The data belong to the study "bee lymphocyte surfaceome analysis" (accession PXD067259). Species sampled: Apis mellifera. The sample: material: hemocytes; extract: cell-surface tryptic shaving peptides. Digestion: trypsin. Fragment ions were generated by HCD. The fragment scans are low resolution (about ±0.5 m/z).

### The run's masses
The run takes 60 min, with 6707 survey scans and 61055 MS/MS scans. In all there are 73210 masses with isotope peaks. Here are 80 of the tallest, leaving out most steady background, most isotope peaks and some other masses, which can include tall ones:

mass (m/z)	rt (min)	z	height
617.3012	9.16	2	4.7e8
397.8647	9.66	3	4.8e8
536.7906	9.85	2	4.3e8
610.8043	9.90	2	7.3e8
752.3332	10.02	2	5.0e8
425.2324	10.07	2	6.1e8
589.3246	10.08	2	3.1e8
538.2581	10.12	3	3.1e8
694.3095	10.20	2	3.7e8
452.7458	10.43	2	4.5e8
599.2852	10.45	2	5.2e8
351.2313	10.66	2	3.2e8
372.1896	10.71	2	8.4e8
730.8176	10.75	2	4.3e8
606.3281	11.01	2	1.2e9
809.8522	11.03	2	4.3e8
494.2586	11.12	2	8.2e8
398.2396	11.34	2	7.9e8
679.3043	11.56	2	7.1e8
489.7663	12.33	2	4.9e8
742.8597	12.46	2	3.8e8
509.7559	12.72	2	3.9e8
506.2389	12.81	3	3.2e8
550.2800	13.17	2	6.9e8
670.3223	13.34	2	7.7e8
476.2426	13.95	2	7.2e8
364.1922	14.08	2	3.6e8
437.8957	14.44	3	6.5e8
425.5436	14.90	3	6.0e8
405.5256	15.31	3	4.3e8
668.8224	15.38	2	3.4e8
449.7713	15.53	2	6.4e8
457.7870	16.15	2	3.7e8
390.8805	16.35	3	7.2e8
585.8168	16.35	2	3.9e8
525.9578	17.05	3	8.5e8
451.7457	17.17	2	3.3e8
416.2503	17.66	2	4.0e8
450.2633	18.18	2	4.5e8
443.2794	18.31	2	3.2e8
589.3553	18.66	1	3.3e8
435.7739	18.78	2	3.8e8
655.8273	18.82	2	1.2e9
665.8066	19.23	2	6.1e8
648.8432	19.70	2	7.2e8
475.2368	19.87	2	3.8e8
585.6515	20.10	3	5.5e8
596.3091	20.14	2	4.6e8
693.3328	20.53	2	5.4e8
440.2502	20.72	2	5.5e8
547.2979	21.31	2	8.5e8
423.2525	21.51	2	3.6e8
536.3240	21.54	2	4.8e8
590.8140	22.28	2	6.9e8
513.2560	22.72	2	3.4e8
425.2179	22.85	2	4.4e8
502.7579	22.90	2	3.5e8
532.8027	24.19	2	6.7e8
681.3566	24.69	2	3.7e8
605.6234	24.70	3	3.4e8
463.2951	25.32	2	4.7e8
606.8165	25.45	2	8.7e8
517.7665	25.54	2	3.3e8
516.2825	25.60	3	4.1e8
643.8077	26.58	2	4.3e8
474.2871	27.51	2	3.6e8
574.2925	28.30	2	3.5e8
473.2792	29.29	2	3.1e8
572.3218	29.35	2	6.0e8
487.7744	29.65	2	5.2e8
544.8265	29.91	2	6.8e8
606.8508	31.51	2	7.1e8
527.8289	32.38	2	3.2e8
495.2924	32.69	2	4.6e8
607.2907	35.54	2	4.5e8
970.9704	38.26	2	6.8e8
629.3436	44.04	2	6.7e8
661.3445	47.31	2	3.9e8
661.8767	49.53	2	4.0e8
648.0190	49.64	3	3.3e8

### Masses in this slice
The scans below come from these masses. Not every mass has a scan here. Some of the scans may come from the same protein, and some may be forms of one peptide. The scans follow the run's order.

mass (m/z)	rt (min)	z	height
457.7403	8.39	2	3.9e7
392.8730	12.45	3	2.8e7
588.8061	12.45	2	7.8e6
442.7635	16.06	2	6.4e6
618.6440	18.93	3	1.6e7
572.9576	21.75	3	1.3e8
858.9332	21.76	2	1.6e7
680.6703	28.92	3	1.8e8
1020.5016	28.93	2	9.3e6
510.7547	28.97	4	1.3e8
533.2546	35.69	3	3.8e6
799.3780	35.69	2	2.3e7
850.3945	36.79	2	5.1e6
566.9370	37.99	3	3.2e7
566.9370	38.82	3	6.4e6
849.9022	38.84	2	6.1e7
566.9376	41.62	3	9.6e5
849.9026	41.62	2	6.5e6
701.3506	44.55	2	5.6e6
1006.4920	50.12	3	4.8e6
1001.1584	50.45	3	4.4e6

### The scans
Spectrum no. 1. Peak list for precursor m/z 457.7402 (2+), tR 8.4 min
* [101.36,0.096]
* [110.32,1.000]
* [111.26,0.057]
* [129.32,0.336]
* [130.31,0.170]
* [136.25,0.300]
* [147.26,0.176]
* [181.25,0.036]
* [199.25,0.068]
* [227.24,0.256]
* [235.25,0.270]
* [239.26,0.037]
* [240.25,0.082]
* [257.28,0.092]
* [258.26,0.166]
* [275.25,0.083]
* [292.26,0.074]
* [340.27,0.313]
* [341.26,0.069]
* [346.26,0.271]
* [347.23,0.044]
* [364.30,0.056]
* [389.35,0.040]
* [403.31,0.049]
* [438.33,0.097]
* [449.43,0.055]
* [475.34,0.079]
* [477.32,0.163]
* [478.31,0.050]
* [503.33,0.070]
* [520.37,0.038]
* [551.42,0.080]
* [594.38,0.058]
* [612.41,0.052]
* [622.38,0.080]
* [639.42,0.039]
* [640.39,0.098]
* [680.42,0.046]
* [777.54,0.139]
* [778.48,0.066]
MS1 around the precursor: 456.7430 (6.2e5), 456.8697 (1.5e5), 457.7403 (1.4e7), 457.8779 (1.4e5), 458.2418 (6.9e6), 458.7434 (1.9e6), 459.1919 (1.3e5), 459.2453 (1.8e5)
Rank 1: HPELYQK
Conf.: near certain
Protein: Hexamerin 70b (Hex70b, Q6J4Q1)
Ions assigned:
- y1-H2O or y2-H2O^2, 129.32
- immonium Y, 136.25
- y1, 147.26
- b2, 235.25
- y2-H2O, 257.28
- y2-NH3, 258.26
- y2, 275.25
- b3-H2O, 346.26
- b3, 364.30
- y6^2, 389.35
- y3, 438.33
- b4, 477.32
- b4 M+1, 478.31
- y4, 551.42
- a5, 612.41
- b5-H2O, 622.38
- b5, 640.39
- y5, 680.42
- y6, 777.54
- y6 M+1, 778.48

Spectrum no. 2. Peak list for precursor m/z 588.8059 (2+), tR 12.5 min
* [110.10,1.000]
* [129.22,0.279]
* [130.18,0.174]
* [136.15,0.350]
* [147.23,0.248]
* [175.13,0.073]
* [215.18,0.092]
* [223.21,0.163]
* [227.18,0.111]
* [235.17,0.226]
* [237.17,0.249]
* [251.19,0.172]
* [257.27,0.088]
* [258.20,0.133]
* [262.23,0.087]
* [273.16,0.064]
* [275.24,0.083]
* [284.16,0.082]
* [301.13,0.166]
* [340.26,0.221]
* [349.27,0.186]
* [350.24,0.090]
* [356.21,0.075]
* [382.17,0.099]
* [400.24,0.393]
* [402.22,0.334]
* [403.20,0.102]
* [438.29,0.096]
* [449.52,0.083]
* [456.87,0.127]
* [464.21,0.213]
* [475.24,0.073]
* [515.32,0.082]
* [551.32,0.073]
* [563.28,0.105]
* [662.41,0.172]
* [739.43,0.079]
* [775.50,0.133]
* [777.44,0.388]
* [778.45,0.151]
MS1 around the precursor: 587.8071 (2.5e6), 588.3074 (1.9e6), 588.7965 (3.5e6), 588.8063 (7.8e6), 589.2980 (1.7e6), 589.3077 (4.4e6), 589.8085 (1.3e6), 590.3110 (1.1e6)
Relative to scan 1, this peptide measures about 262.13 Da heavier. The peaks in common include that scan's y1, y2, y3, y4 and y6. Moved by the same mass: that scan's b4 to 739.43 (b6 here).
Rank 1: VYHPELYQK
Conf.: near certain
Protein: Hexamerin 70b (Hex70b, Q6J4Q1)
Ions assigned:
- immonium H, 110.10
- y1-H2O, 129.22
- immonium Y, 136.15
- y1, 147.23
- a2, 235.17
- y2-H2O, 257.27
- y2-NH3, 258.20
- y2, 275.24
- b3-H2O, 382.17
- b3, 400.24
- y3, 438.29
- y4, 551.32
- y5-H2O, 662.41
- b6, 739.43
- y6, 777.44
- y6 M+1, 778.45

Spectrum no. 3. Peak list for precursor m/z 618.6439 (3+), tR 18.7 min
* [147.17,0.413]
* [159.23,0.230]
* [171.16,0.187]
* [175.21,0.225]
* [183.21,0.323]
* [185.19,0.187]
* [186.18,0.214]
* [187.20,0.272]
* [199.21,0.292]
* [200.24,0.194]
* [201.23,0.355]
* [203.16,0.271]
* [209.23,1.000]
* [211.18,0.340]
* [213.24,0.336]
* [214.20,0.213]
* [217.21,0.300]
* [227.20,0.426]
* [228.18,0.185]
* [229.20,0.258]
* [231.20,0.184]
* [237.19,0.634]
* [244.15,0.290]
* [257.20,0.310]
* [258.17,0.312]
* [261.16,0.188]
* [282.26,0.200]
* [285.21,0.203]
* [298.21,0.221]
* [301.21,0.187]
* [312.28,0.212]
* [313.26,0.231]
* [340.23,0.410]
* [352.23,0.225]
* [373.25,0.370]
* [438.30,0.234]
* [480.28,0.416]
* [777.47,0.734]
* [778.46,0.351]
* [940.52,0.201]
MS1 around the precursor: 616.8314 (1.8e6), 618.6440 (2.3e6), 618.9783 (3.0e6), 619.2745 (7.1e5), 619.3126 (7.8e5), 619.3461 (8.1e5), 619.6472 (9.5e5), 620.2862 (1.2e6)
Rank 1: HVDQPTVYHPELYQK
Conf.: near certain
Protein: Hexamerin 70b (Hex70b, Q6J4Q1)
Ions assigned:
- y1, 147.17
- a2, 209.23
- b2, 237.19
- y2-H2O, 257.20
- y2-NH3, 258.17
- b3, 352.23
- y3, 438.30
- b4, 480.28
- y6 or b7, 777.47
- b8, 940.52

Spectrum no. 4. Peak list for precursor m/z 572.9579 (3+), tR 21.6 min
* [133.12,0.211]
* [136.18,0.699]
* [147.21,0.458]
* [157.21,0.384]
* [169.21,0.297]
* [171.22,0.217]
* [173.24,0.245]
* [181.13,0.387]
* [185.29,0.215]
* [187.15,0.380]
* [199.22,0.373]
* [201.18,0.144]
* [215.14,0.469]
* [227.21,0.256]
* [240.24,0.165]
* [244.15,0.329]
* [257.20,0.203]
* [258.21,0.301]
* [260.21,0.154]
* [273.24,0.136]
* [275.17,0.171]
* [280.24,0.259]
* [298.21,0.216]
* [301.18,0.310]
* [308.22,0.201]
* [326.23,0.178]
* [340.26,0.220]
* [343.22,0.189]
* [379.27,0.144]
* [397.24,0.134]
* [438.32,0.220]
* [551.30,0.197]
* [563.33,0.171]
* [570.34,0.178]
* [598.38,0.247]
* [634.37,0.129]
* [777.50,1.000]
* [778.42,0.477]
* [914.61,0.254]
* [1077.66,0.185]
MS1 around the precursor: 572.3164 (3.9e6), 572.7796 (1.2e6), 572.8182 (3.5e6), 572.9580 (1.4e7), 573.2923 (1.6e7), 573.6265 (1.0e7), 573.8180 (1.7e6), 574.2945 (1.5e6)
Against scan 3, the neutral mass is about 137.06 Da lighter. Shared peaks include that scan's y1 and y3. Moved by the same mass: that scan's b3 to 215.14 (b2 here), b4 to 343.22 (b3 here).
Rank 1: VDQPTVYHPELYQK
Conf.: near certain
Protein: Hexamerin 70b (Hex70b, Q6J4Q1)
Ions assigned:
- immonium Y, 136.18
- y1, 147.21
- a2, 187.15
- b2, 215.14
- y2-H2O, 257.20
- y2-NH3, 258.21
- y2, 275.17
- b3-NH3, 326.23
- b3, 343.22
- y3, 438.32
- y4, 551.30
- y6, 777.50
- y6 M+1, 778.42
- y7, 914.61
- y8, 1077.66

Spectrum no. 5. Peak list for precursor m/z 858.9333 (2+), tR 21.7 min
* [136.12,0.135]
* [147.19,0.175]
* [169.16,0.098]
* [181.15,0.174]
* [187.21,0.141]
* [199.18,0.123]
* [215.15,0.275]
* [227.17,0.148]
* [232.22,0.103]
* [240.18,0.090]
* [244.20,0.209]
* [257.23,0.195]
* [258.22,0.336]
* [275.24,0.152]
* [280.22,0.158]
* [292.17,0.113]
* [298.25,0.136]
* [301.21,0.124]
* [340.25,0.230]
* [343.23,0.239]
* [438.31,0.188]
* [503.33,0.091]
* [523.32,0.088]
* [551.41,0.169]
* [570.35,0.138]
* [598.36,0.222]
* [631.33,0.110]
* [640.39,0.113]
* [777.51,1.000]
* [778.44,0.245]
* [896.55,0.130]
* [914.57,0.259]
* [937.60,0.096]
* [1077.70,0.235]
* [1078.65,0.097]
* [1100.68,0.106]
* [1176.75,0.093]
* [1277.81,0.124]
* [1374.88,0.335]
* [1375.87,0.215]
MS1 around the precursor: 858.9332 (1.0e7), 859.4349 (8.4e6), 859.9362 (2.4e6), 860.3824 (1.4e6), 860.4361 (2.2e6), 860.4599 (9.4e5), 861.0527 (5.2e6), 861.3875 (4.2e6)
The same neutral mass as scan 4, in a different charge state and at about the same time. The peaks in common include that scan's b3, y1, y2, y3, y4, y6, y7 and y8.
Rank 1: VDQPTVYHPELYQK
Conf.: near certain
Protein: Hexamerin 70b (Hex70b, Q6J4Q1)
Ions assigned:
- immonium Y, 136.12
- y1, 147.19
- a2, 187.21
- b2, 215.15
- y2-H2O, 257.23
- y2-NH3, 258.22
- y2, 275.24
- b3, 343.23
- y3, 438.31
- b5-H2O, 523.32
- y4, 551.41
- b6, 640.39
- y6, 777.51
- y6 M+1, 778.44
- y7-H2O, 896.55
- y7, 914.57
- y8, 1077.70
- y8 M+1, 1078.65
- y9, 1176.75
- y10, 1277.81
- y11, 1374.88
- y11 M+1, 1375.87

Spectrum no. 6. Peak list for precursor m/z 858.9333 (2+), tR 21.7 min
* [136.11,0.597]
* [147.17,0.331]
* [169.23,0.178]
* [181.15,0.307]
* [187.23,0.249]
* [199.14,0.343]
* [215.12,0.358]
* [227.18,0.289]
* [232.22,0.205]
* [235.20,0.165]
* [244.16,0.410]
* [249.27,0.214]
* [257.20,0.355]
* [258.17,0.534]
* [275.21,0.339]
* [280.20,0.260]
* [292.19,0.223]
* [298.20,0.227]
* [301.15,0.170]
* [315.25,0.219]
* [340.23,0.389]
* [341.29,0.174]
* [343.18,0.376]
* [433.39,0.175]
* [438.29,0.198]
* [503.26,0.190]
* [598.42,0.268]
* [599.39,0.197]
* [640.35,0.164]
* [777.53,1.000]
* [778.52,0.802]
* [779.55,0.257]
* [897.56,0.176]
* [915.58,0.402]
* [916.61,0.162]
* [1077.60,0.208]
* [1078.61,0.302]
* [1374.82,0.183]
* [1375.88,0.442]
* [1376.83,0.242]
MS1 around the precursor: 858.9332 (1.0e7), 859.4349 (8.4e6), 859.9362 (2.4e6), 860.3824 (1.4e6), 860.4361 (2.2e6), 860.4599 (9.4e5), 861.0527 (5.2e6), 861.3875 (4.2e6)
The same precursor as scan 5 and at about the same time. Recurring here: scan 5's b3, b6, y1, y2, y3, y6, y8 and y11.
Rank 1: VDQPTVYHPELYQK
Conf.: near certain
Protein: Hexamerin 70b (Hex70b, Q6J4Q1)
Ions assigned:
- immonium Y, 136.11
- y1, 147.17
- a2, 187.23
- b2, 215.12
- y2-H2O, 257.20
- y2-NH3, 258.17
- y2, 275.21
- a3, 315.25
- b3, 343.18
- y3, 438.29
- b6, 640.35
- y6, 777.53
- y7-NH3, 897.56
- y8, 1077.60
- y11, 1374.82

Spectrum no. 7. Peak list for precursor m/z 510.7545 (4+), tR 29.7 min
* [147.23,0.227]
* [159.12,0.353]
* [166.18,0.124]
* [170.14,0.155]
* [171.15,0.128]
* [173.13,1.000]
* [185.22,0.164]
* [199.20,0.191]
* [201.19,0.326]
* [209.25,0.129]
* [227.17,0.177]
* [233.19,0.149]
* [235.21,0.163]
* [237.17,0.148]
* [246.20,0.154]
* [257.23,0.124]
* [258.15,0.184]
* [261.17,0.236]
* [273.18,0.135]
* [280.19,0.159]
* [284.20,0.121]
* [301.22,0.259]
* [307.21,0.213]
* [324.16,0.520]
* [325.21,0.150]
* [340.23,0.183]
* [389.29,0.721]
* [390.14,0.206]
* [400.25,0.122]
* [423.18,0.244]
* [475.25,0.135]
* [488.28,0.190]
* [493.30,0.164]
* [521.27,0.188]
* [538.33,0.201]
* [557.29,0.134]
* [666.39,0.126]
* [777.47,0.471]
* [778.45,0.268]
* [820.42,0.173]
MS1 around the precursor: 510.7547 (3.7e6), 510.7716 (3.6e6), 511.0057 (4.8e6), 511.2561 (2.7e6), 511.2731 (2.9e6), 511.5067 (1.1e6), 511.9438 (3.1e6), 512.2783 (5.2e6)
Relative to scan 3, the neutral mass is about 186.08 Da heavier. Shared peaks include scan 3's y1. Shifted by that mass: scan 3's b2 to 423.18 (b3 here), b3 to 538.33 (b4 here), b4 to 666.39 (b5 here).
Rank 1: WHVDQPTVYHPELYQK
Conf.: very likely
Protein: Hexamerin 70b (Hex70b, Q6J4Q1)
Ions assigned:
- y1, 147.23
- immonium W, 159.12
- y2-H2O, 257.23
- y2-NH3, 258.15
- b2, 324.16
- y6^2, 389.29
- b3, 423.18
- b4, 538.33
- b5, 666.39
- y6, 777.47
- y6 M+1, 778.45

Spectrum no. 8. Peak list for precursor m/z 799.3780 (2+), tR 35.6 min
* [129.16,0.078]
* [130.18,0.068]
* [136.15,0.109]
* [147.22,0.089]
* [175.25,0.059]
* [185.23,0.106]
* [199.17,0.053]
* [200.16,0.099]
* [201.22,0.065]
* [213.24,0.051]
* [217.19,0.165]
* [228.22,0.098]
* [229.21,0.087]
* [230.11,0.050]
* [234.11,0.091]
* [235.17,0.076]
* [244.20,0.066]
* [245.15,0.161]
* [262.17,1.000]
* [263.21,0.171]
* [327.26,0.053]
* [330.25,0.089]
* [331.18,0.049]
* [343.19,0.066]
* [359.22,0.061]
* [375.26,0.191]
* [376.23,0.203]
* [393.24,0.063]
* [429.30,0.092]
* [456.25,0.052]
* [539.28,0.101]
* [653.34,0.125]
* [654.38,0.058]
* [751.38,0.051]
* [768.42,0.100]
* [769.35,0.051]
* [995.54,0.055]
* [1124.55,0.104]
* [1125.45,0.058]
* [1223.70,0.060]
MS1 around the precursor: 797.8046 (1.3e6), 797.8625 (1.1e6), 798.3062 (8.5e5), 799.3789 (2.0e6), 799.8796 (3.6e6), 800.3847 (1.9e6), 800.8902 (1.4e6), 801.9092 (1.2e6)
Rank 1: FNLVENLDNYNDK
Conf.: near certain
Protein: Hexamerin 70b (Hex70b, Q6J4Q1)
Ions assigned:
- y1-H2O, 129.16
- immonium Y, 136.15
- y1, 147.22
- a2, 234.11
- b2-NH3 or y2-NH3, 245.15
- y2 or b2, 262.17
- y3-NH3, 359.22
- b3, 375.26
- y3, 376.23
- b4-H2O, 456.25
- y4, 539.28
- y5, 653.34
- y5 M+1, 654.38
- y6-NH3, 751.38
- y6, 768.42
- y6 M+1, 769.35
- y8, 995.54
- y9, 1124.55
- y9 M+1, 1125.45
- y10, 1223.70

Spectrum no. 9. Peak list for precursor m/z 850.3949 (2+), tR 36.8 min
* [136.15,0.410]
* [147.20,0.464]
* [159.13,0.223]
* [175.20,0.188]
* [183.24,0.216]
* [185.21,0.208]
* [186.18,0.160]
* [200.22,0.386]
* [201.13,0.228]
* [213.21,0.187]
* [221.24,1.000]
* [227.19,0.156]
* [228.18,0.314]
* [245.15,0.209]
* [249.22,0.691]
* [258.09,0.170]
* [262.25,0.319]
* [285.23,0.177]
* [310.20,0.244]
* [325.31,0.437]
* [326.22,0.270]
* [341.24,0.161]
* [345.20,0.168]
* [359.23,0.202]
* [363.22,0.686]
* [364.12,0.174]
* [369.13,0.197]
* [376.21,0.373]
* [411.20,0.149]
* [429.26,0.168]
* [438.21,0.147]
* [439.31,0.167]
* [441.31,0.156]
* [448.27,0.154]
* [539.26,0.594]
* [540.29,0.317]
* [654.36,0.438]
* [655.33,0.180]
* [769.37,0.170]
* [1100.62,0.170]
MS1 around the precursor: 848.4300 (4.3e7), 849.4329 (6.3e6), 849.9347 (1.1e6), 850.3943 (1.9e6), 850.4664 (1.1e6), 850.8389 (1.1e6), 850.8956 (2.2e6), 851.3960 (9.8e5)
Relative to scan 8, this peptide measures about 102.03 Da heavier. The peaks in common include scan 8's y1, y3 and y4.
Rank 1: TFNLVENLDN[+0.9840]YNDK
Conf.: very likely
Protein: Hexamerin 70b (Hex70b, Q6J4Q1)
Ions assigned:
- immonium Y, 136.15
- y1, 147.20
- a2, 221.24
- y2-NH3, 245.15
- b2, 249.22
- y2, 262.25
- b3-H2O, 345.20
- y3-NH3, 359.23
- b3, 363.22
- b3 M+1, 364.12
- y3, 376.21
- a4, 448.27
- y4, 539.26
- y5, 654.36
- y5 M+1, 655.33
- y6, 769.37

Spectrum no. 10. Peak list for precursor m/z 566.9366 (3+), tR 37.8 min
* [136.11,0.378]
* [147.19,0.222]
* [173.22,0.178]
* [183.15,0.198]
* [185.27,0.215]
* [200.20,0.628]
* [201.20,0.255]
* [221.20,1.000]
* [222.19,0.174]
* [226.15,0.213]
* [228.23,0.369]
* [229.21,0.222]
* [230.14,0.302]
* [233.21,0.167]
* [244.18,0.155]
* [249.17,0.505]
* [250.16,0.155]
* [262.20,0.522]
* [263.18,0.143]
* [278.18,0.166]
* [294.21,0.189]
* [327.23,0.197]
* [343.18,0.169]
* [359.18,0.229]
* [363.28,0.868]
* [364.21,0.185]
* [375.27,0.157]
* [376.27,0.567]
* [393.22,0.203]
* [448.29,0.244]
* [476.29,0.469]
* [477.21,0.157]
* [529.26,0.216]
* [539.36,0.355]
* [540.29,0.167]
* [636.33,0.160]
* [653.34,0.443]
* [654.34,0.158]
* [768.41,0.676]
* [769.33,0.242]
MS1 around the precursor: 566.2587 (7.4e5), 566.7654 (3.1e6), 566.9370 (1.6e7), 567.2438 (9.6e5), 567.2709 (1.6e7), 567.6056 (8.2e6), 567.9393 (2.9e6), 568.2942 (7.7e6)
Compared with scan 9, the neutral mass is about 0.99 Da lighter. Shared peaks include that scan's b2, b3, y1, y2, y3 and y4.
Rank 1: TFNLVENLDNYNDK
Conf.: near certain
Protein: Hexamerin 70b (Hex70b, Q6J4Q1)
Ions assigned:
- immonium Y, 136.11
- y1, 147.19
- a2, 221.20
- y2-H2O, 244.18
- b2, 249.17
- y2, 262.20
- y5^2, 327.23
- b3, 363.28
- b3 M+1, 364.21
- y3, 376.27
- a4, 448.29
- b4, 476.29
- b4 M+1, 477.21
- y4, 539.36
- y4 M+1, 540.29
- y5-NH3, 636.33
- y5, 653.34
- y5 M+1, 654.34
- y6, 768.41
- y6 M+1, 769.33

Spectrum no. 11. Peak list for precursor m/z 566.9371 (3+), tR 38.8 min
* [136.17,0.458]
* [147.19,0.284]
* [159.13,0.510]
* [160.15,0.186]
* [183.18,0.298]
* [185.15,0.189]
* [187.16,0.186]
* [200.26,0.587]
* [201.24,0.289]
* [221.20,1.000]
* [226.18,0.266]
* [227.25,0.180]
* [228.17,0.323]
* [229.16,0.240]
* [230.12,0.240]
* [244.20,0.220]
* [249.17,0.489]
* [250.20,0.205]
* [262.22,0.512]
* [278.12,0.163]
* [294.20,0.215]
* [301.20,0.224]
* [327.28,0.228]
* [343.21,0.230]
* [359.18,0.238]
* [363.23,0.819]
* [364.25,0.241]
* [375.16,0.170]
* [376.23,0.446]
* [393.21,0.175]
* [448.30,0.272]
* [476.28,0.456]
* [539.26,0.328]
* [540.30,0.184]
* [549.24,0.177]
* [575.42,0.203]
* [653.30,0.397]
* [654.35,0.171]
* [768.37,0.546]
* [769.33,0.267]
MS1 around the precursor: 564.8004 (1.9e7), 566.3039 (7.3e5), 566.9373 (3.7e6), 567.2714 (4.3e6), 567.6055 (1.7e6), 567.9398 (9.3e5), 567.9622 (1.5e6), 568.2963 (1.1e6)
Same precursor as scan 10. Shared peaks include that scan's b4, y1, y2, y3, y4, y5, y5^2 and y6.
Rank 1: TFNLVENLDNYNDK
Conf.: near certain
Protein: Hexamerin 70b (Hex70b, Q6J4Q1)
Ions assigned:
- immonium Y, 136.17
- y1, 147.19
- a2, 221.20
- y2-H2O, 244.20
- b2, 249.17
- y2, 262.22
- y5^2, 327.28
- y3-NH3, 359.18
- b3, 363.23
- b3 M+1, 364.25
- y3, 376.23
- a4, 448.30
- b4, 476.28
- y4, 539.26
- b5, 575.42
- y5, 653.30
- y5 M+1, 654.35
- y6, 768.37
- y6 M+1, 769.33

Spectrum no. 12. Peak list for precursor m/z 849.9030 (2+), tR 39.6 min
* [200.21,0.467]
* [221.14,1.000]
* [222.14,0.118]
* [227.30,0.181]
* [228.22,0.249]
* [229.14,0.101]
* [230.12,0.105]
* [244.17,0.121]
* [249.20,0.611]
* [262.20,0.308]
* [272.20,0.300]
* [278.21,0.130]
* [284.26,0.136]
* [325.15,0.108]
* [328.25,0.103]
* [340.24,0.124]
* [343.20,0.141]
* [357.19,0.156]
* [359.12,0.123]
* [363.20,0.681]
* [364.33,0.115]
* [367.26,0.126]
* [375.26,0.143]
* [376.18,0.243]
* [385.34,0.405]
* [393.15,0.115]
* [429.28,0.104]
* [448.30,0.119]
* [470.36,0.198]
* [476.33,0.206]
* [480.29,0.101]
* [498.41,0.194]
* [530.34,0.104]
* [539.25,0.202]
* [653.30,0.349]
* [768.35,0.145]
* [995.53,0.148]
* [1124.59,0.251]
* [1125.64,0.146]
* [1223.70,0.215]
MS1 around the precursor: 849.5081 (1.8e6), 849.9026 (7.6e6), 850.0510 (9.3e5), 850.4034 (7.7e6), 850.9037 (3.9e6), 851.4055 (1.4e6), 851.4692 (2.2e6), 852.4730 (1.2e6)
The same neutral mass as scan 11, in a different charge state. Shared peaks include that scan's b2, b3, b4, y2, y3, y4, y5 and y6.
Rank 1: TFNLVENLDNYNDK
Conf.: near certain
Protein: Hexamerin 70b (Hex70b, Q6J4Q1)
Ions assigned:
- a2, 221.14
- y2-H2O, 244.17
- b2, 249.20
- y2, 262.20
- y3-NH3, 359.12
- b3, 363.20
- b3 M+1, 364.33
- y3, 376.18
- a4, 448.30
- b4, 476.33
- y8^2, 498.41
- y4, 539.25
- y5, 653.30
- y6, 768.35
- y8, 995.53
- y9, 1124.59
- y9 M+1, 1125.64
- y10, 1223.70

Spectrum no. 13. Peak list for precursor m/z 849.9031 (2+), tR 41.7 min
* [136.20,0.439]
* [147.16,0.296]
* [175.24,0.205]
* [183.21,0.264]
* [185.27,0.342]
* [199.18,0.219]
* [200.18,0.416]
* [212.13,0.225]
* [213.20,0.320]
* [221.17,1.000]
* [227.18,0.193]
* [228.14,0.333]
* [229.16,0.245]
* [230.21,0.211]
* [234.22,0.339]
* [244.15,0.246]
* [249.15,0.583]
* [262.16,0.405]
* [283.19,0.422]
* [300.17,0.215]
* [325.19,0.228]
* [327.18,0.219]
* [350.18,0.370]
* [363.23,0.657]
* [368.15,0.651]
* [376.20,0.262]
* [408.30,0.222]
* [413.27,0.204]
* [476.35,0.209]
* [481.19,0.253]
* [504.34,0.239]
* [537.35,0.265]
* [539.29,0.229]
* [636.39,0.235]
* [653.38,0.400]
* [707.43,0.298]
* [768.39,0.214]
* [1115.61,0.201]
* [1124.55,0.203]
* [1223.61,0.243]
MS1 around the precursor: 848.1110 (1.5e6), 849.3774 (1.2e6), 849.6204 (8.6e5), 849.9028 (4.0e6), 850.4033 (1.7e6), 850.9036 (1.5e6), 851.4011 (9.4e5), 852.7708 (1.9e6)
Same precursor as scan 12, but 2 min later. The peaks in common include scan 12's b4, y2, y3, y4, y5, y6, y9 and y10.
Rank 1: TFNLVENLDNYNDK
Conf.: near certain
Protein: Hexamerin 70b (Hex70b, Q6J4Q1)
Ions assigned:
- immonium Y, 136.20
- y1, 147.16
- a2, 221.17
- y2-H2O, 244.15
- b2, 249.15
- y2, 262.16
- b3, 363.23
- y3, 376.20
- b4, 476.35
- y4, 539.29
- y5-NH3, 636.39
- y5, 653.38
- y6, 768.39
- y9, 1124.55
- y10, 1223.61

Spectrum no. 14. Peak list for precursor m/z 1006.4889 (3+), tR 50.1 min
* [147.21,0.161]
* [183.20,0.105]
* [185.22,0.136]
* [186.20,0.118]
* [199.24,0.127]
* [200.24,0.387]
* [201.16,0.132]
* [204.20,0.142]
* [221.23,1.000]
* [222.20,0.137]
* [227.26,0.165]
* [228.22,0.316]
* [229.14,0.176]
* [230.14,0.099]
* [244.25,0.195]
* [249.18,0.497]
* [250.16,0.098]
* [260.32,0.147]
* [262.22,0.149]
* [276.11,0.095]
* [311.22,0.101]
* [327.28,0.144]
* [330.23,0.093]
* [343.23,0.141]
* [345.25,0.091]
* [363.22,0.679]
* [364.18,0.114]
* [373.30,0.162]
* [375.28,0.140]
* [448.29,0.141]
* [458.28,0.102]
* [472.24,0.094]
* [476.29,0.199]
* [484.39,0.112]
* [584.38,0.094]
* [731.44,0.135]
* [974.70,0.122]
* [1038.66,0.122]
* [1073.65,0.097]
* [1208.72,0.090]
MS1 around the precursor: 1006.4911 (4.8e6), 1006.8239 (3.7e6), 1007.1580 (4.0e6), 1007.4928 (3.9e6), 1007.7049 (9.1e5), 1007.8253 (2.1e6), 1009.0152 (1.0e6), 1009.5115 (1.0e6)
Relative to scan 13, this peptide measures about 1318.65 Da heavier. The peaks in common include that scan's b2, b3, b4 and y1.
Rank 1: TFNLVENLDNYNDKEAVNEFM[+15.9949]QLLK
Conf.: very likely
Protein: Hexamerin 70b (Hex70b, Q6J4Q1)
Ions assigned:
- y1, 147.21
- a2, 221.23
- b2, 249.18
- y2, 260.32
- b3-H2O, 345.25
- b3, 363.22
- b3 M+1, 364.18
- y3, 373.30
- a4, 448.29
- b4-H2O, 458.28
- b4, 476.29
- y4-NH3, 484.39
- y8 or b18-H2O^2, 1038.66
- y10, 1208.72

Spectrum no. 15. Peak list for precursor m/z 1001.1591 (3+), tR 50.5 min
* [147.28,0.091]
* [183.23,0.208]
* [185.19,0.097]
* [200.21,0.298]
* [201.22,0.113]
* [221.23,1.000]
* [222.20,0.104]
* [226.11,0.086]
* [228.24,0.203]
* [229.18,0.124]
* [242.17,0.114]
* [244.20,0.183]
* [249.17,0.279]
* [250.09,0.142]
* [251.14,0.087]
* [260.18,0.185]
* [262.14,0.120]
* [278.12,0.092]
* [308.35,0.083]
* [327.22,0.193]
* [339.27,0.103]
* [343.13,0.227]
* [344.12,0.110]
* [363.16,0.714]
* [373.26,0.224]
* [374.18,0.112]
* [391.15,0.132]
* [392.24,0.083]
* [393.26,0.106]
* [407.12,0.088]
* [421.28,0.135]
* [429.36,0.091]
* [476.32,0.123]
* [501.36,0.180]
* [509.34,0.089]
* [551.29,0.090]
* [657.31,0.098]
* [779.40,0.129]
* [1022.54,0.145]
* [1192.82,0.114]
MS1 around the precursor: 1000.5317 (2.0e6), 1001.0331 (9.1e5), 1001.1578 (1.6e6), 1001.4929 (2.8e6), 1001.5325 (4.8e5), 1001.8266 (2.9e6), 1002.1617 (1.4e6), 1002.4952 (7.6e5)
Relative to scan 14, the neutral mass is about 15.99 Da lighter. Shared peaks include scan 14's b2, b3, b4, y2 and y3.
Rank 1: TFNLVENLDNYNDKEAVNEFMQLLK
Conf.: very likely
Protein: Hexamerin 70b (Hex70b, Q6J4Q1)
Ions assigned:
- a2, 221.23
- y2-H2O, 242.17
- b2, 249.17
- y2, 260.18
- b3, 363.16
- y3, 373.26
- b4, 476.32
- y4, 501.36
- y6, 779.40
- y8, 1022.54

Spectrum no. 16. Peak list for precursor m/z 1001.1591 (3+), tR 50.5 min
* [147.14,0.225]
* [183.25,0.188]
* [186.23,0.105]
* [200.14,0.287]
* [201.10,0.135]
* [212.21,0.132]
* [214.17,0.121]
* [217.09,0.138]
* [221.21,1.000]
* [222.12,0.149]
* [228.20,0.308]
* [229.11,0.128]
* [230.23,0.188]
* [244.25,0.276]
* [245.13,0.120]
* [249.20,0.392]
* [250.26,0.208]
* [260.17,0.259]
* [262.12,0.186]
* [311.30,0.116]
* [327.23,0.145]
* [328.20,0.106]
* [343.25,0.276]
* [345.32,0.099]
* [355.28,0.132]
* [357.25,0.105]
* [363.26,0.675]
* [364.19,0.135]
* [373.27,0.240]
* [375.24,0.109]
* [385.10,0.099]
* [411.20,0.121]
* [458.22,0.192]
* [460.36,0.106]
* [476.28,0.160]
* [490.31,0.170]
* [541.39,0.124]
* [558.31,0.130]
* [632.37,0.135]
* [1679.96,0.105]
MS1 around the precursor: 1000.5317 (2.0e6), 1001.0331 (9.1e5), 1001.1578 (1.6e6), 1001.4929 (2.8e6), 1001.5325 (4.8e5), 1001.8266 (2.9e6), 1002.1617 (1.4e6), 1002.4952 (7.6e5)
Same precursor as scan 15 and at about the same time. The peaks in common include that scan's b2, b3, b4, y2 and y3.
Rank 1: TFNLVENLDNYNDKEAVNEFMQLLK
Conf.: very likely
Protein: Hexamerin 70b (Hex70b, Q6J4Q1)
Ions assigned:
- y1, 147.14
- a2, 221.21
- b2, 249.20
- y2, 260.17
- y3-H2O, 355.28
- b3, 363.26
- b3 M+1, 364.19
- y3, 373.27
- b4-H2O, 458.22
- b4, 476.28
- b5-NH3, 558.31
- y5, 632.37

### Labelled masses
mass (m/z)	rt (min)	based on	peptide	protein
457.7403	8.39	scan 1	HPELYQK	Hex70b
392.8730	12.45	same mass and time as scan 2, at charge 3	VYHPELYQK	Hex70b
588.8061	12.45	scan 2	VYHPELYQK	Hex70b
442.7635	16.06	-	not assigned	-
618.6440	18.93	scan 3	HVDQPTVYHPELYQK	Hex70b
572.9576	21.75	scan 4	VDQPTVYHPELYQK	Hex70b
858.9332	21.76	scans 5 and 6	VDQPTVYHPELYQK	Hex70b
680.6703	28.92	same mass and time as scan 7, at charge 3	WHVDQPTVYHPELYQK	Hex70b
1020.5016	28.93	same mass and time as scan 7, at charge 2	WHVDQPTVYHPELYQK	Hex70b
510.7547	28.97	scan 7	WHVDQPTVYHPELYQK	Hex70b
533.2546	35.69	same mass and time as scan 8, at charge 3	FNLVENLDNYNDK	Hex70b
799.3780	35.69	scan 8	FNLVENLDNYNDK	Hex70b
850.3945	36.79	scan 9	TFNLVENLDN[+0.9840]YNDK	Hex70b
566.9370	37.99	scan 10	TFNLVENLDNYNDK	Hex70b
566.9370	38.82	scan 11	TFNLVENLDNYNDK	Hex70b
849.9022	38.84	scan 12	TFNLVENLDNYNDK	Hex70b
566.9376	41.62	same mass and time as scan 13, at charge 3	TFNLVENLDNYNDK	Hex70b
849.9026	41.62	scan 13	TFNLVENLDNYNDK	Hex70b
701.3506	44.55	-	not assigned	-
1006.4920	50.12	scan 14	TFNLVENLDNYNDKEAVNEFM[+15.9949]QLLK	Hex70b
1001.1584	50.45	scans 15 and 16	TFNLVENLDNYNDKEAVNEFMQLLK	Hex70b

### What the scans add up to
- Scans 1, 2, 3, 4, 5, 6, 7, 8, 9, 10, 11, 12, 13, 14, 15 and 16: 8 peptides of Hexamerin 70b (Hex70b, Q6J4Q1). These scans cover residues 43-58 and 61-85 of its 683 residues.